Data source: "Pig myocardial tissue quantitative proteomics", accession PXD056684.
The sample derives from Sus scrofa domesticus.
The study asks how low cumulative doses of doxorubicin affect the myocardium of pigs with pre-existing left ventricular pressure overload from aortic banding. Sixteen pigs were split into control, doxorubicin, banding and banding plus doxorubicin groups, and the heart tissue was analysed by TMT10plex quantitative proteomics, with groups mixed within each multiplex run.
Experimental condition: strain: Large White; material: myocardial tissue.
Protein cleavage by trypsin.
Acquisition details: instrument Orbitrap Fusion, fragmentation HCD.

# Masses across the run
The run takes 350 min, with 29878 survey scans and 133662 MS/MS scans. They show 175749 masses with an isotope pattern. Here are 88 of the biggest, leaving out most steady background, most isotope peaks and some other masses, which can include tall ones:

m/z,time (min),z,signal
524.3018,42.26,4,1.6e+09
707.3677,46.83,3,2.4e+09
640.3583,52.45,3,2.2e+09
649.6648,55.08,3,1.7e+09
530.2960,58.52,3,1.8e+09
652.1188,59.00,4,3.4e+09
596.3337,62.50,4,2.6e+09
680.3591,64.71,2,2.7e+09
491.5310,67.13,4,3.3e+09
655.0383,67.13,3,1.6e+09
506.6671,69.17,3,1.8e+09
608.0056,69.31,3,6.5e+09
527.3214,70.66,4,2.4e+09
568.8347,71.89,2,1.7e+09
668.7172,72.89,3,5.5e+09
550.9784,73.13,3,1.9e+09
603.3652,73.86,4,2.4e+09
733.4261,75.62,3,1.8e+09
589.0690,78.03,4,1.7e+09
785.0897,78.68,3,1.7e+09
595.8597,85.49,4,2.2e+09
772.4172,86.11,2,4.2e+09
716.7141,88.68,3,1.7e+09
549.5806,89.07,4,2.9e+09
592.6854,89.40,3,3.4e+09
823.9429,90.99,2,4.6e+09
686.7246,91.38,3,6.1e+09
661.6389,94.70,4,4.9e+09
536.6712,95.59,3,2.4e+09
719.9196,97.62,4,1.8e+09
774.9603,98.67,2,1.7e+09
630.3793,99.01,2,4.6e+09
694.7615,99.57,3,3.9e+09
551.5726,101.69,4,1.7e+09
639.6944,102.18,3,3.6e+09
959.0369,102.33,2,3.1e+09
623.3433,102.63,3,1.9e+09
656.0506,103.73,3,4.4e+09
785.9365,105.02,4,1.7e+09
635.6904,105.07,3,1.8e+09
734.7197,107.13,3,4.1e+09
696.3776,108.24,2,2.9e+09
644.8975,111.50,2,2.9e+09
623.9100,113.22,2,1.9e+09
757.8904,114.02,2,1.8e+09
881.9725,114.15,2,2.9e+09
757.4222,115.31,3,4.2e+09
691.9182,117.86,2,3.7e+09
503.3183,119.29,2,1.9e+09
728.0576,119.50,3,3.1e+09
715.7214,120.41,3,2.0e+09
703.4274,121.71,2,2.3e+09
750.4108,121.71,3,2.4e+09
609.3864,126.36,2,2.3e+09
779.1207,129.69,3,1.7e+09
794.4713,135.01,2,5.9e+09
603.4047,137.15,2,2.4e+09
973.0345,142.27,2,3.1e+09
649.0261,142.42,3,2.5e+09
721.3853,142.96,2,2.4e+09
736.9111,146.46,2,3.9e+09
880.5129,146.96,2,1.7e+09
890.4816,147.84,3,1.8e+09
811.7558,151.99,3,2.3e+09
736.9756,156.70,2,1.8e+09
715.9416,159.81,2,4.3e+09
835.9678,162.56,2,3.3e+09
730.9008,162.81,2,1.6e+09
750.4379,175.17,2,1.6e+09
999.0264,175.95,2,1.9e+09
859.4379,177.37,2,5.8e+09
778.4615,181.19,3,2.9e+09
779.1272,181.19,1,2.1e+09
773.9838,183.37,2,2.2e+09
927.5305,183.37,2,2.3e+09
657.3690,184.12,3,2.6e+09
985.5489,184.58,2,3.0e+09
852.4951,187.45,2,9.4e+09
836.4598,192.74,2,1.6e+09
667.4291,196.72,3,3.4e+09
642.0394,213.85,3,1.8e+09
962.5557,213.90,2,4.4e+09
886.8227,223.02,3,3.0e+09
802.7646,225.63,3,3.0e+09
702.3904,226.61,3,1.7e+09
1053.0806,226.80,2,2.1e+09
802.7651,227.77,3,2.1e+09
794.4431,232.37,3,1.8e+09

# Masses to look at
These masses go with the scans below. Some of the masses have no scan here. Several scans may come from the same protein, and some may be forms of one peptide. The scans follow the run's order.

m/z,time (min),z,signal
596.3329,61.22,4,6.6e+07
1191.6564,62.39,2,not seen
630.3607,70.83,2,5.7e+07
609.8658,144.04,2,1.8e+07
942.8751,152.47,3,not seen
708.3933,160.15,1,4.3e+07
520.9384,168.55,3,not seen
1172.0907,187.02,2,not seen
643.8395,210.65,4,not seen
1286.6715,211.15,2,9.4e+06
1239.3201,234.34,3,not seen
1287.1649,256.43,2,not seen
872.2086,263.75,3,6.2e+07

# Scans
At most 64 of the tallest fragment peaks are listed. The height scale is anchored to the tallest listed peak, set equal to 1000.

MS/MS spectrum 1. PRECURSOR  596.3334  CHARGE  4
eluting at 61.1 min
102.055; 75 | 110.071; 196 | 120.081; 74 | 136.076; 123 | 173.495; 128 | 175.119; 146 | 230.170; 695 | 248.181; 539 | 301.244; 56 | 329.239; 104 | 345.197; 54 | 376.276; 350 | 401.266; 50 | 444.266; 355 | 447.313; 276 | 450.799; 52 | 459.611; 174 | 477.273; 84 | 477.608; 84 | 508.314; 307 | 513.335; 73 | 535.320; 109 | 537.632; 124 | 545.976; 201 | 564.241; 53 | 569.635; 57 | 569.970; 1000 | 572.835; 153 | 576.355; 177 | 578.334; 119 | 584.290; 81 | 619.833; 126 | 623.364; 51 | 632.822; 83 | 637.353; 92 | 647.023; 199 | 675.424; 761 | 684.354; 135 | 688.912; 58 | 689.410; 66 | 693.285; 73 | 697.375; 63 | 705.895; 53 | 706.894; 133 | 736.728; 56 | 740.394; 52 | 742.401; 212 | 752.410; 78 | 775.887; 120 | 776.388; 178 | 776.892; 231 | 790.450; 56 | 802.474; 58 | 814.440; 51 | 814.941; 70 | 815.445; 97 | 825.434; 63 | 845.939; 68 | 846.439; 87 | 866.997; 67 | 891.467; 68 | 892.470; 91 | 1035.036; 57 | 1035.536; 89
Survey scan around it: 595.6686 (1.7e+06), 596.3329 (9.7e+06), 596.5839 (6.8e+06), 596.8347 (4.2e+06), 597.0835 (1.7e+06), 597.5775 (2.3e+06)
Candidates, best first:
- (tmt)-VDK(tmt)VDEERYDVEAK(tmt) (99%)
Source protein: a variant or close relative of Troponin I, cardiac muscle (A0A8D0ZJE9)
Fragment ions: 376.276 = y1 +K(tmt), 447.313 = y2 +A, 576.355 = y3 +E, 675.424 = y4 +V, 790.450 = y5 +D, 619.833 = y8++ +ERY, 684.354 = y9++ +E, 647.023 = y12+++ +K(tmt)VD, 329.239 = b1 +(tmt)-V, 444.266 = b2 +D, 401.266 = b3++ +K(tmt), 450.799 = b4++ +V, 508.314 = b5++ +D, 572.835 = b6++ +E, 637.353 = b7++ +E, 477.273 = b8+++ +R, 569.970 = b10+++ +YD, 706.894 = b8-NH3++, 845.939 = b10-NH3++, 301.244 = a1, 564.241 = int(ERYD), 102.055 = imm(E), 136.076 = imm(Y), 230.170 = whole tag, 477.608 = b8+++ M+1, 846.439 = b10-NH3++ M+1

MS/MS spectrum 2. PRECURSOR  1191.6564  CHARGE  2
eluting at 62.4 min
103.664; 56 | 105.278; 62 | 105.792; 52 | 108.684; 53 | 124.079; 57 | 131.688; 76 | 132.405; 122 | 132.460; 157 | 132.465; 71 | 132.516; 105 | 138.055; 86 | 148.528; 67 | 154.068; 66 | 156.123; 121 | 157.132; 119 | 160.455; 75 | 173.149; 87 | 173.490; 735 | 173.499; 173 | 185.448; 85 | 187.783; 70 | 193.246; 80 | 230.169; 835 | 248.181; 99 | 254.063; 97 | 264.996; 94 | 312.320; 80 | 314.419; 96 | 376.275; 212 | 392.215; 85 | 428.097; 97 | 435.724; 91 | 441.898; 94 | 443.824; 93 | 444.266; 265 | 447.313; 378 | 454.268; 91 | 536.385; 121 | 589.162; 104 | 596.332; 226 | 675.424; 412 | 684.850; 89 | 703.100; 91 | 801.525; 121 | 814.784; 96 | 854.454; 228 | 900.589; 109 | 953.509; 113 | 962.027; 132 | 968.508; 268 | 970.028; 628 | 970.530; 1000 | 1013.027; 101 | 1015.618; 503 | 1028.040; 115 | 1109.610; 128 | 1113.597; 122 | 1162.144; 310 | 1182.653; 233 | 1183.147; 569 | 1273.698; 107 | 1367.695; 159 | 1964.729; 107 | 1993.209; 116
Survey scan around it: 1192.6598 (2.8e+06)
Same neutral mass as scan 1, at another charge. The peaks in common include scan 1's b2, y1, y2 and y4.
Candidates, best first:
- (tmt)-VDK(tmt)VDEERYDVEAK(tmt) (99%)
Source protein: a variant or close relative of Troponin I, cardiac muscle (A0A8D0ZJE9)
Fragment ions: 376.275 = y1 +K(tmt), 447.313 = y2 +A, 675.424 = y4 +VE, 953.509 = y6 +YD, 1109.610 = y7 +R, 1367.695 = y9 +EE, 970.028 = y12++ +K(tmt)VD, 444.266 = b2 +(tmt)-VD, 801.525 = b3 +K(tmt), 900.589 = b4 +V, 1015.618 = b5 +D, 1273.698 = b7 +EE, 854.454 = b10++ +RYD, 968.508 = b12++ +VE, 1182.653 = precursor-H2O++, 1183.147 = precursor-NH3++, 230.169 = whole tag, 970.530 = y12++ M+1

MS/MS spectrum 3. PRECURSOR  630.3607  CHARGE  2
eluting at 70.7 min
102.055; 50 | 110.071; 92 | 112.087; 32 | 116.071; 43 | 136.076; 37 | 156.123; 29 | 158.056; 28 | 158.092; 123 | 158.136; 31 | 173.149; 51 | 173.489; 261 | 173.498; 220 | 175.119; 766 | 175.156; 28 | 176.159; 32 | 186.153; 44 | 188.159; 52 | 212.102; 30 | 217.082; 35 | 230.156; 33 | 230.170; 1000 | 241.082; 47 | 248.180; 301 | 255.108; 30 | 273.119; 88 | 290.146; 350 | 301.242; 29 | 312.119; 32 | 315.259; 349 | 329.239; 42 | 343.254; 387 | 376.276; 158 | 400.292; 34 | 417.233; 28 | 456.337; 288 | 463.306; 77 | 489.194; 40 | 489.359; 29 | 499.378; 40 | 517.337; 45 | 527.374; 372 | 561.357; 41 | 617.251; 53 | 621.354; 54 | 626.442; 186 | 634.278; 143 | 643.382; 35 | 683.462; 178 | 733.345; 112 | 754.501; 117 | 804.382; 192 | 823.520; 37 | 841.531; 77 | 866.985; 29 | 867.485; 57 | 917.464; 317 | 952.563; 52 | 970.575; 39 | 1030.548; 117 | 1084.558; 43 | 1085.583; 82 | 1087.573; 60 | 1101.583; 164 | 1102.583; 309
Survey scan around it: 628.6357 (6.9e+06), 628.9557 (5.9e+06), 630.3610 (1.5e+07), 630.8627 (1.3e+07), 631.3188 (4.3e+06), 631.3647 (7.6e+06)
Candidates, best first:
- (tmt)-ILAVGASEDR (99%)
Source protein: Acetyltransferase component of pyruvate dehydrogenase complex (A0A8D0S1U9)
Fragment ions: 175.119 = y1 +R, 290.146 = y2 +D, 634.278 = y6, 733.345 = y7 +V, 804.382 = y8 +A, 917.464 = y9 +L, 343.254 = b1 +(tmt)-I, 456.337 = b2 +L, 527.374 = b3 +A, 626.442 = b4 +V, 683.462 = b5 +G, 754.501 = b6 +A, 841.531 = b7 +S, 970.575 = b8 +E, 158.092 = y1-NH3, 273.119 = y2-NH3, 489.194 = y4-NH3, 617.251 = y6-NH3, 823.520 = b7-H2O, 952.563 = b8-H2O, 315.259 = a1, 499.378 = a3, 621.354 = precursor-H2O++, 217.082 = int(SE), 102.055 = imm(E), 112.087 = imm(R-NH3), 230.170 = whole tag

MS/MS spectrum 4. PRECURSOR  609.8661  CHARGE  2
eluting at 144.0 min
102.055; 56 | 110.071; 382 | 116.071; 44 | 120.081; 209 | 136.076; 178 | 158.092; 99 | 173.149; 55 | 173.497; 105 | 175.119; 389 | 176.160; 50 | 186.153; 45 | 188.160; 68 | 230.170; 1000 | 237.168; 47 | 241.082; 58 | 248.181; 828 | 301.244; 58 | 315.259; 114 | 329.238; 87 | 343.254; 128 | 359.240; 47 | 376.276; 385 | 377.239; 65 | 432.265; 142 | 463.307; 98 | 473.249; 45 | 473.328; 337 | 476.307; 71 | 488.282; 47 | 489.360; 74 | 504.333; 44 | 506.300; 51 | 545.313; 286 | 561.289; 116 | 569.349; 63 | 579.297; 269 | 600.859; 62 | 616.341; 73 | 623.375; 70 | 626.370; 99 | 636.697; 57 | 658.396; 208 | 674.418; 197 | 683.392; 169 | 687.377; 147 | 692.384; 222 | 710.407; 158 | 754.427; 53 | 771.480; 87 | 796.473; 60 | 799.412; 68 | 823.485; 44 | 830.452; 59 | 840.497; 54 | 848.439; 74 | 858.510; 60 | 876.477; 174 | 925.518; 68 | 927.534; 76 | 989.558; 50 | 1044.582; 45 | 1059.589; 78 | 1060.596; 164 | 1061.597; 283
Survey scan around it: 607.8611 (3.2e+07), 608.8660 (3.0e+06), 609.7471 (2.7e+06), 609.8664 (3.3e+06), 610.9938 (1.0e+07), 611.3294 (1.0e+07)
Candidates, best first:
- (tmt)-ISDLLSSVR (99%)
Source protein: calcium/calmodulin-dependent protein kinase (CAMK2B, F1SSH3)
Fragment ions: 175.119 = y1 +R, 674.418 = y6, 876.477 = y8 +SD, 343.254 = b1 +(tmt)-I, 545.313 = b3 +SD, 658.396 = b4 +L, 771.480 = b5 +L, 858.510 = b6 +S, 158.092 = y1-NH3, 840.497 = b6-H2O, 927.534 = b7-H2O, 315.259 = a1, 600.859 = precursor-H2O++, 230.170 = whole tag

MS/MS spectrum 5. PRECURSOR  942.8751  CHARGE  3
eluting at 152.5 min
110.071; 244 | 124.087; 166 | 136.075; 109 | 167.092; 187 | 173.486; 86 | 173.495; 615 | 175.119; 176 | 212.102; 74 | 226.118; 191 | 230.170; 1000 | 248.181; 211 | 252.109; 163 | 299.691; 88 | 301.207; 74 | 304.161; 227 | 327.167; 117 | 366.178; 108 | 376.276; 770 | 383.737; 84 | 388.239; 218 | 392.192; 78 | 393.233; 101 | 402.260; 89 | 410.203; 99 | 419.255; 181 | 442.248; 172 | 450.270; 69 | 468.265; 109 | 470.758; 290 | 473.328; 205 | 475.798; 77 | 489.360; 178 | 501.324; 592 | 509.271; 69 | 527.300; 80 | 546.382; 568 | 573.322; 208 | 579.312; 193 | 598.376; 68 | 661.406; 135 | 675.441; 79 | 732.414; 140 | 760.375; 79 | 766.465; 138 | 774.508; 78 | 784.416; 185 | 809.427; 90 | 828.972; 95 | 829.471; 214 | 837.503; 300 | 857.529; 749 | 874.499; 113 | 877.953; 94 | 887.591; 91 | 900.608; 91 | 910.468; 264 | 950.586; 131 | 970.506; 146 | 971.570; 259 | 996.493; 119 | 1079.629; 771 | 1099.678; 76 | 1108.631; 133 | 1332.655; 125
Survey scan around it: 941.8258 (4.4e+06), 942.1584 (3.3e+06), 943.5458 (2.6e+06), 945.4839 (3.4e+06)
Candidates, best first:
- (tmt)-GTLPPAALEPQTTVIHNPVDGIK(tmt) (99%)
Source protein: calcium/calmodulin-dependent protein kinase (CAMK2B, F1SSH3)
Fragment ions: 376.276 = y1 +K(tmt), 489.360 = y2 +I, 546.382 = y3 +G, 661.406 = y4 +D, 857.529 = y6 +PV, 971.570 = y7 +N, 1108.631 = y8 +H, 874.499 = y14++, 388.239 = b2 +(tmt)-GT, 501.324 = b3 +L, 598.376 = b4 +P, 766.465 = b6 +PA, 837.503 = b7 +A, 950.586 = b8 +L, 1079.629 = b9 +E, 473.328 = a3, 212.102 = int(NP), 226.118 = int(PQ), 252.109 = int(HN), 327.167 = int(PQT), 450.270 = int(PPAAL), 579.312 = int(PPAALE), 110.071 = imm(H), 230.170 = whole tag

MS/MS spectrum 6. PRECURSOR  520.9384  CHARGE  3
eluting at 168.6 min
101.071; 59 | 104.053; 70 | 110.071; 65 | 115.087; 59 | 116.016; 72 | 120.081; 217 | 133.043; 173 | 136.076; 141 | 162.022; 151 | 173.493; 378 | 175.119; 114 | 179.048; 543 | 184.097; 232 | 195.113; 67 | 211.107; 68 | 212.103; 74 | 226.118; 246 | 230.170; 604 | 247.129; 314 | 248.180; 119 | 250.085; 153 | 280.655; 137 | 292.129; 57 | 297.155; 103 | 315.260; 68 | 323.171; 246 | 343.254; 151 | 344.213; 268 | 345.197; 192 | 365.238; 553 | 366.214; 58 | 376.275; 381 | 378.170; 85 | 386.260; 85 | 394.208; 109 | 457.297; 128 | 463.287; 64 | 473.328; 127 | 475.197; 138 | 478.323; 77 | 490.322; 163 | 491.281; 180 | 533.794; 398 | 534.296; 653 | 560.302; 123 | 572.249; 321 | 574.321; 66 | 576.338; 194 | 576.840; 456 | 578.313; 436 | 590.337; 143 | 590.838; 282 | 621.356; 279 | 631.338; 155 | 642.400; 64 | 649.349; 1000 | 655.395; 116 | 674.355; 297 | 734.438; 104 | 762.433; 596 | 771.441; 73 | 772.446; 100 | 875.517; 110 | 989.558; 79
Candidates, best first:
- (tmt)-NFSAIINPPQAC(cam) (99%)
Source protein: Acetyltransferase component of pyruvate dehydrogenase complex (A0A8D0S1U9)
Fragment ions: 179.048 = y1 +C(cam), 250.085 = y2 +A, 475.197 = y4 +PQ, 572.249 = y5 +P, 344.213 = b1 +(tmt)-N, 491.281 = b2 +F, 578.313 = b3 +S, 649.349 = b4 +A, 762.433 = b5 +I, 875.517 = b6 +I, 989.558 = b7 +N, 560.302 = b3-H2O, 631.338 = b4-H2O, 463.287 = a2, 621.356 = a4, 734.438 = a5, 297.155 = int(PQA), 323.171 = int(PPQ), 394.208 = int(PPQA), 101.071 = imm(Q), 120.081 = imm(F), 133.043 = imm(C(cam)), 230.170 = whole tag

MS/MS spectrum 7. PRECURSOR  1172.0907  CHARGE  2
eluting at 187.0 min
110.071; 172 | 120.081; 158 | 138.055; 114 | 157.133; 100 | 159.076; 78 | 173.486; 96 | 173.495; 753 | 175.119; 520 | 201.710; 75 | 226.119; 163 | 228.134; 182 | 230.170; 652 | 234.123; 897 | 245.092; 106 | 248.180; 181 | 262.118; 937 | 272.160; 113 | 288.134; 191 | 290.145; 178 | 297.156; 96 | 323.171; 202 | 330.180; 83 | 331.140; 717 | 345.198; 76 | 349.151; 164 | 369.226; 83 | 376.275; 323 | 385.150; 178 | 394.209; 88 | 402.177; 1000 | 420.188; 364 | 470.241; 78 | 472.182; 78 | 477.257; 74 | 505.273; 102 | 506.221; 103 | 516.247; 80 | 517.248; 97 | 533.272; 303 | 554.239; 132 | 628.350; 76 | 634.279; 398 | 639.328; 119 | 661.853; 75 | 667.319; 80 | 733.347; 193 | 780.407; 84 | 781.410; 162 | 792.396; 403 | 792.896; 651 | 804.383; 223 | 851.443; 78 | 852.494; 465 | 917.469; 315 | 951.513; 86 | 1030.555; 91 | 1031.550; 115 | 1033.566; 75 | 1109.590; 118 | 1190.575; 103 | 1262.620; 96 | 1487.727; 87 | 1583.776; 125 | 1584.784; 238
Relative to scan 3, this peptide measures about 1083.46 Da heavier. The peaks in common include scan 3's y1, y2, y6, y7, y8 and y9.
Candidates, best first:
- NFSAIINPPQAC(cam)ILAVGASEDR (99%)
Source protein: Acetyltransferase component of pyruvate dehydrogenase complex (A0A8D0S1U9)
Fragment ions: 175.119 = y1 +R, 290.145 = y2 +D, 506.221 = y4 +SE, 634.279 = y6 +GA, 733.347 = y7 +V, 804.383 = y8 +A, 917.469 = y9 +L, 1030.555 = y10 +I, 1190.575 = y11 +C(cam), 1583.776 = y15, 792.396 = y15++, 262.118 = b2 +NF, 349.151 = b3 +S, 420.188 = b4 +A, 533.272 = b5 +I, 245.092 = b2-NH3, 331.140 = b3-H2O, 402.177 = b4-H2O, 516.247 = b5-NH3, 628.350 = b6-H2O, 234.123 = a2, 505.273 = a5, 159.076 = int(SA), 226.119 = int(PQ), 228.134 = int(IN), 272.160 = int(SAI), 297.156 = int(PQA), 323.171 = int(PPQ), 394.209 = int(PPQA), 554.239 = int(PPQAC(cam)), 667.319 = int(PPQAC(cam)I), 120.081 = imm(F), 792.896 = y15++ M+1, 1031.550 = y10 M+1, 1584.784 = y15 M+1

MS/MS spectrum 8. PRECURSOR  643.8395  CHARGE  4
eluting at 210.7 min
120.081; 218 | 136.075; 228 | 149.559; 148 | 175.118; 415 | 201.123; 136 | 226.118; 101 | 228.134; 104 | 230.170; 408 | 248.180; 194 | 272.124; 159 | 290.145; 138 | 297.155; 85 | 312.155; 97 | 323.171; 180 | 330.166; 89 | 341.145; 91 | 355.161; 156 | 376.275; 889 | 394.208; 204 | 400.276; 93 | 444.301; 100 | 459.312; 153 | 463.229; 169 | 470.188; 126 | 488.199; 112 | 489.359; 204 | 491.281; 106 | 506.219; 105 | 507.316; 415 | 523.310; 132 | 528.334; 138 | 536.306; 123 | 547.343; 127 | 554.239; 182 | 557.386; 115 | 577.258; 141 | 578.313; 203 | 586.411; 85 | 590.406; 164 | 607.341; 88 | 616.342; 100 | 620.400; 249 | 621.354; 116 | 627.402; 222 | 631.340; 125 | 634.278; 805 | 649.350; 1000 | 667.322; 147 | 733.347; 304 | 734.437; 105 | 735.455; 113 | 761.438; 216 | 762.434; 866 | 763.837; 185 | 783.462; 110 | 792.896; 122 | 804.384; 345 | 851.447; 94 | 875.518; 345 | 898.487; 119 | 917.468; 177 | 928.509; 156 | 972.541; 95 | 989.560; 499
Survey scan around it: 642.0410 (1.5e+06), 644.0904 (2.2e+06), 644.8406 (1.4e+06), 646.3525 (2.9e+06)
Against scan 7, this peptide measures about 229.16 Da heavier. Shared peaks include that scan's y1, y2, y4, y6, y7, y8 and y9. Shifted by that mass: that scan's b2 to 491.281, b3 to 578.313, b4 to 649.350, b5 to 762.434.
Candidates, best first:
- (tmt)-NFSAIINPPQAC(cam)ILAVGASEDR (99%)
Source protein: Acetyltransferase component of pyruvate dehydrogenase complex (A0A8D0S1U9)
Fragment ions: 175.118 = y1 +R, 290.145 = y2 +D, 506.219 = y4 +SE, 577.258 = y5 +A, 634.278 = y6 +G, 733.347 = y7 +V, 804.384 = y8 +A, 917.468 = y9 +L, 491.281 = b2 +(tmt)-NF, 578.313 = b3 +S, 649.350 = b4 +A, 762.434 = b5 +I, 875.518 = b6 +I, 989.560 = b7 +N, 631.340 = b4-H2O, 972.541 = b7-NH3, 621.354 = a4, 734.437 = a5, 226.118 = int(PQ), 228.134 = int(IN), 297.155 = int(PQA), 323.171 = int(PPQ), 394.208 = int(PPQA), 554.239 = int(PPQAC(cam)), 667.322 = int(PPQAC(cam)I), 120.081 = imm(F), 230.170 = whole tag

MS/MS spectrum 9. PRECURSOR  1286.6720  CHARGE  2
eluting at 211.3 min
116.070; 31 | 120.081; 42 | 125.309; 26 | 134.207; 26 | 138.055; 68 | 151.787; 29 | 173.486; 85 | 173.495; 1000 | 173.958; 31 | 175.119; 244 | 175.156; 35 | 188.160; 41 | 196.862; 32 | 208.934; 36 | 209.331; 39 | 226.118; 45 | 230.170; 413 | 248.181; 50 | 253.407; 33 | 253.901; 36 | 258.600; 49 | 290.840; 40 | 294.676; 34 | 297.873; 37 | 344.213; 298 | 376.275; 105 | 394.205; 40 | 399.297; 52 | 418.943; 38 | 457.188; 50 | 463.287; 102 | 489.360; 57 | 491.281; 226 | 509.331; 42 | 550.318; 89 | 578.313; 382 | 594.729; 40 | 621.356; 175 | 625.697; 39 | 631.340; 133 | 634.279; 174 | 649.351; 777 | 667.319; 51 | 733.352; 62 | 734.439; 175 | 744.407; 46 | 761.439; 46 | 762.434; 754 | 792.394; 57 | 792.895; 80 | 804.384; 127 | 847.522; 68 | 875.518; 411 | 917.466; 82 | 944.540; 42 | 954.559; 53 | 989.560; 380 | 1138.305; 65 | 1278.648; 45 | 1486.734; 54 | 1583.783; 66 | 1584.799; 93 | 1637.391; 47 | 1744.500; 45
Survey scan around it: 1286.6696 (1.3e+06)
The same neutral mass as scan 8, at another charge. Shared peaks include scan 8's b5, b6, b7, y1, y6, y7, y8 and y9.
Candidates, best first:
- (tmt)-NFSAIINPPQAC(cam)ILAVGASEDR (99%)
Source protein: Acetyltransferase component of pyruvate dehydrogenase complex (A0A8D0S1U9)
Fragment ions: 175.119 = y1 +R, 634.279 = y6, 733.352 = y7 +V, 804.384 = y8 +A, 917.466 = y9 +L, 1486.734 = y14, 1583.783 = y15 +P, 792.394 = y15++, 344.213 = b1 +(tmt)-N, 491.281 = b2 +F, 578.313 = b3 +S, 649.351 = b4 +A, 762.434 = b5 +I, 875.518 = b6 +I, 989.560 = b7 +N, 631.340 = b4-H2O, 463.287 = a2, 550.318 = a3, 621.356 = a4, 734.439 = a5, 847.522 = a6, 226.118 = int(PQ), 394.205 = int(PPQA), 457.188 = int(PQAC(cam)), 667.319 = int(PPQAC(cam)I), 120.081 = imm(F), 230.170 = whole tag, 792.895 = y15++ M+1, 1584.799 = y15 M+1

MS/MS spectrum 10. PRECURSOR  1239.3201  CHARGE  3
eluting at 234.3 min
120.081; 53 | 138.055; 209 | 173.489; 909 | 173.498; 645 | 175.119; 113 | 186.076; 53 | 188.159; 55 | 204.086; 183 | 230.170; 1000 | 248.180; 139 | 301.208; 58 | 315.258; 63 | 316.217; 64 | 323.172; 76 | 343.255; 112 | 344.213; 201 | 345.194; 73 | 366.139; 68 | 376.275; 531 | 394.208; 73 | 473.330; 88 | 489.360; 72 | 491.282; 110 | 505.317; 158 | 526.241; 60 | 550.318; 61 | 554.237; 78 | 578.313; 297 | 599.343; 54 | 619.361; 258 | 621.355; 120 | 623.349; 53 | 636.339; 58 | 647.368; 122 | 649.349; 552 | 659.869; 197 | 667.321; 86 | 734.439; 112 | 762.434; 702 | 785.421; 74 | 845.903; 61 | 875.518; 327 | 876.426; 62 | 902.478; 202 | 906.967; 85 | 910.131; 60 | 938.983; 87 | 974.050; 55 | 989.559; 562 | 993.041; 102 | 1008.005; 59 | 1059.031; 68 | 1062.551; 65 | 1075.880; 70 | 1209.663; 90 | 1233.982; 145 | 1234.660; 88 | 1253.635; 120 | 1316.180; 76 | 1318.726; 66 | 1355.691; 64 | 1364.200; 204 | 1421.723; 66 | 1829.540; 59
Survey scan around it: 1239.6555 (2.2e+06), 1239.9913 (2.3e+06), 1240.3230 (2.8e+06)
Compared with scan 9, this peptide measures about 1143.61 Da heavier. Recurring here: scan 9's b1, b2, b3, b4, b5, b6 and b7. Moved by the same mass, divided by the ion's charge: scan 9's y1 to 1318.726 (y9 here), y15++ to 1364.200 (y23++ here).
Candidates, best first:
- (tmt)-NFSAIINPPQAC(cam)ILAVGASEDRLFPADNEK(tmt) (90%)
Source protein: Acetyltransferase component of pyruvate dehydrogenase complex (A0A8D0S1U9)
Fragment ions: 376.275 = y1 +K(tmt), 505.317 = y2 +E, 619.361 = y3 +N, 902.478 = y6 +PAD, 1318.726 = y9 +RLF, 659.869 = y9++, 938.983 = y15++, 1364.200 = y23++, 344.213 = b1 +(tmt)-N, 491.282 = b2 +F, 578.313 = b3 +S, 649.349 = b4 +A, 762.434 = b5 +I, 875.518 = b6 +I, 989.559 = b7 +N, 394.208 = y5-H2O++, 1355.691 = y23-NH3++, 316.217 = a1, 550.318 = a3, 621.355 = a4, 734.439 = a5, 323.172 = int(PPQ), 554.237 = int(PPQAC(cam)), 667.321 = int(PPQAC(cam)I), 120.081 = imm(F), 230.170 = whole tag

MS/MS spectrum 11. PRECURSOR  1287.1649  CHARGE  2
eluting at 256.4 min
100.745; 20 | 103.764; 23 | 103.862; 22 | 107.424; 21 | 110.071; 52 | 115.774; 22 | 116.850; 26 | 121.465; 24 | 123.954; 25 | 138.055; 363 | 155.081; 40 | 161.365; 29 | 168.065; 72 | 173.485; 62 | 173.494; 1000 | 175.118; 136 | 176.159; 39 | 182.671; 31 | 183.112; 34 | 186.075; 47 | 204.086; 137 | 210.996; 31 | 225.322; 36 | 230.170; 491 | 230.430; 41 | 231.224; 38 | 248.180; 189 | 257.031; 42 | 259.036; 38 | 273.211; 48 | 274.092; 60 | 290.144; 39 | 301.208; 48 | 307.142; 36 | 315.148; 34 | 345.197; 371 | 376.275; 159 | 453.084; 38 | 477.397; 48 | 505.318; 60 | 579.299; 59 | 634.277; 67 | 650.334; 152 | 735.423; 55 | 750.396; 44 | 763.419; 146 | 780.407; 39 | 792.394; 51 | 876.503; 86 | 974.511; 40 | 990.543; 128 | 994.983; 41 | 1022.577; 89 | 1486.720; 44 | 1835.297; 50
Compared with scan 9, the neutral mass is about 0.99 Da heavier. Recurring here: that scan's y1, y6, y14 and y15++. Shifted by that mass: that scan's b1 to 345.197, b3 to 579.299, b4 to 650.334, b5 to 763.419, b6 to 876.503.
Candidates, best first:
- (tmt)-N(deam)FSAIINPPQAC(cam)ILAVGASEDR (90%)
Source protein: Acetyltransferase component of pyruvate dehydrogenase complex (A0A8D0S1U9)
Fragment ions: 175.118 = y1 +R, 290.144 = y2 +D, 634.277 = y6, 1486.720 = y14, 792.394 = y15++ +P, 345.197 = b1 +(tmt)-N(deam), 579.299 = b3 +FS, 650.334 = b4 +A, 763.419 = b5 +I, 876.503 = b6 +I, 990.543 = b7 +N, 735.423 = a5, 230.170 = whole tag

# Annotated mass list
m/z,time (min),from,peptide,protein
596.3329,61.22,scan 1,(tmt)-VDK(tmt)VDEERYDVEAK(tmt),"a variant or close relative of Troponin I, cardiac muscle (A0A8D0ZJE9)"
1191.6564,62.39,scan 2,(tmt)-VDK(tmt)VDEERYDVEAK(tmt),"a variant or close relative of Troponin I, cardiac muscle (A0A8D0ZJE9)"
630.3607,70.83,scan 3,(tmt)-ILAVGASEDR,Acetyltransferase component of pyruvate dehydrogenase complex (A0A8D0S1U9)
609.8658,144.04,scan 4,(tmt)-ISDLLSSVR,CAMK2B
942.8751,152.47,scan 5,(tmt)-GTLPPAALEPQTTVIHNPVDGIK(tmt),CAMK2B
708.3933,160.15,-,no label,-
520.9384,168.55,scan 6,(tmt)-NFSAIINPPQAC(cam),Acetyltransferase component of pyruvate dehydrogenase complex (A0A8D0S1U9)
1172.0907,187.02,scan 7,NFSAIINPPQAC(cam)ILAVGASEDR,Acetyltransferase component of pyruvate dehydrogenase complex (A0A8D0S1U9)
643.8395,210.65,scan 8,(tmt)-NFSAIINPPQAC(cam)ILAVGASEDR,Acetyltransferase component of pyruvate dehydrogenase complex (A0A8D0S1U9)
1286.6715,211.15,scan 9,(tmt)-NFSAIINPPQAC(cam)ILAVGASEDR,Acetyltransferase component of pyruvate dehydrogenase complex (A0A8D0S1U9)
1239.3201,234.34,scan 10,(tmt)-NFSAIINPPQAC(cam)ILAVGASEDRLFPADNEK(tmt),Acetyltransferase component of pyruvate dehydrogenase complex (A0A8D0S1U9)
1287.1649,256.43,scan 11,(tmt)-N(deam)FSAIINPPQAC(cam)ILAVGASEDR,Acetyltransferase component of pyruvate dehydrogenase complex (A0A8D0S1U9)
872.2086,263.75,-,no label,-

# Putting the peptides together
- Scans 3, 6, 7, 8, 9, 10 and 11: 4 peptides of Acetyltransferase component of pyruvate dehydrogenase complex (A0A8D0S1U9). These scans cover residues 575-604 of its 647 residues.
- Scans 4 and 5: 2 peptides of calcium/calmodulin-dependent protein kinase (CAMK2B, F1SSH3). These scans cover residues 370-392 and 450-458 of its 645 residues.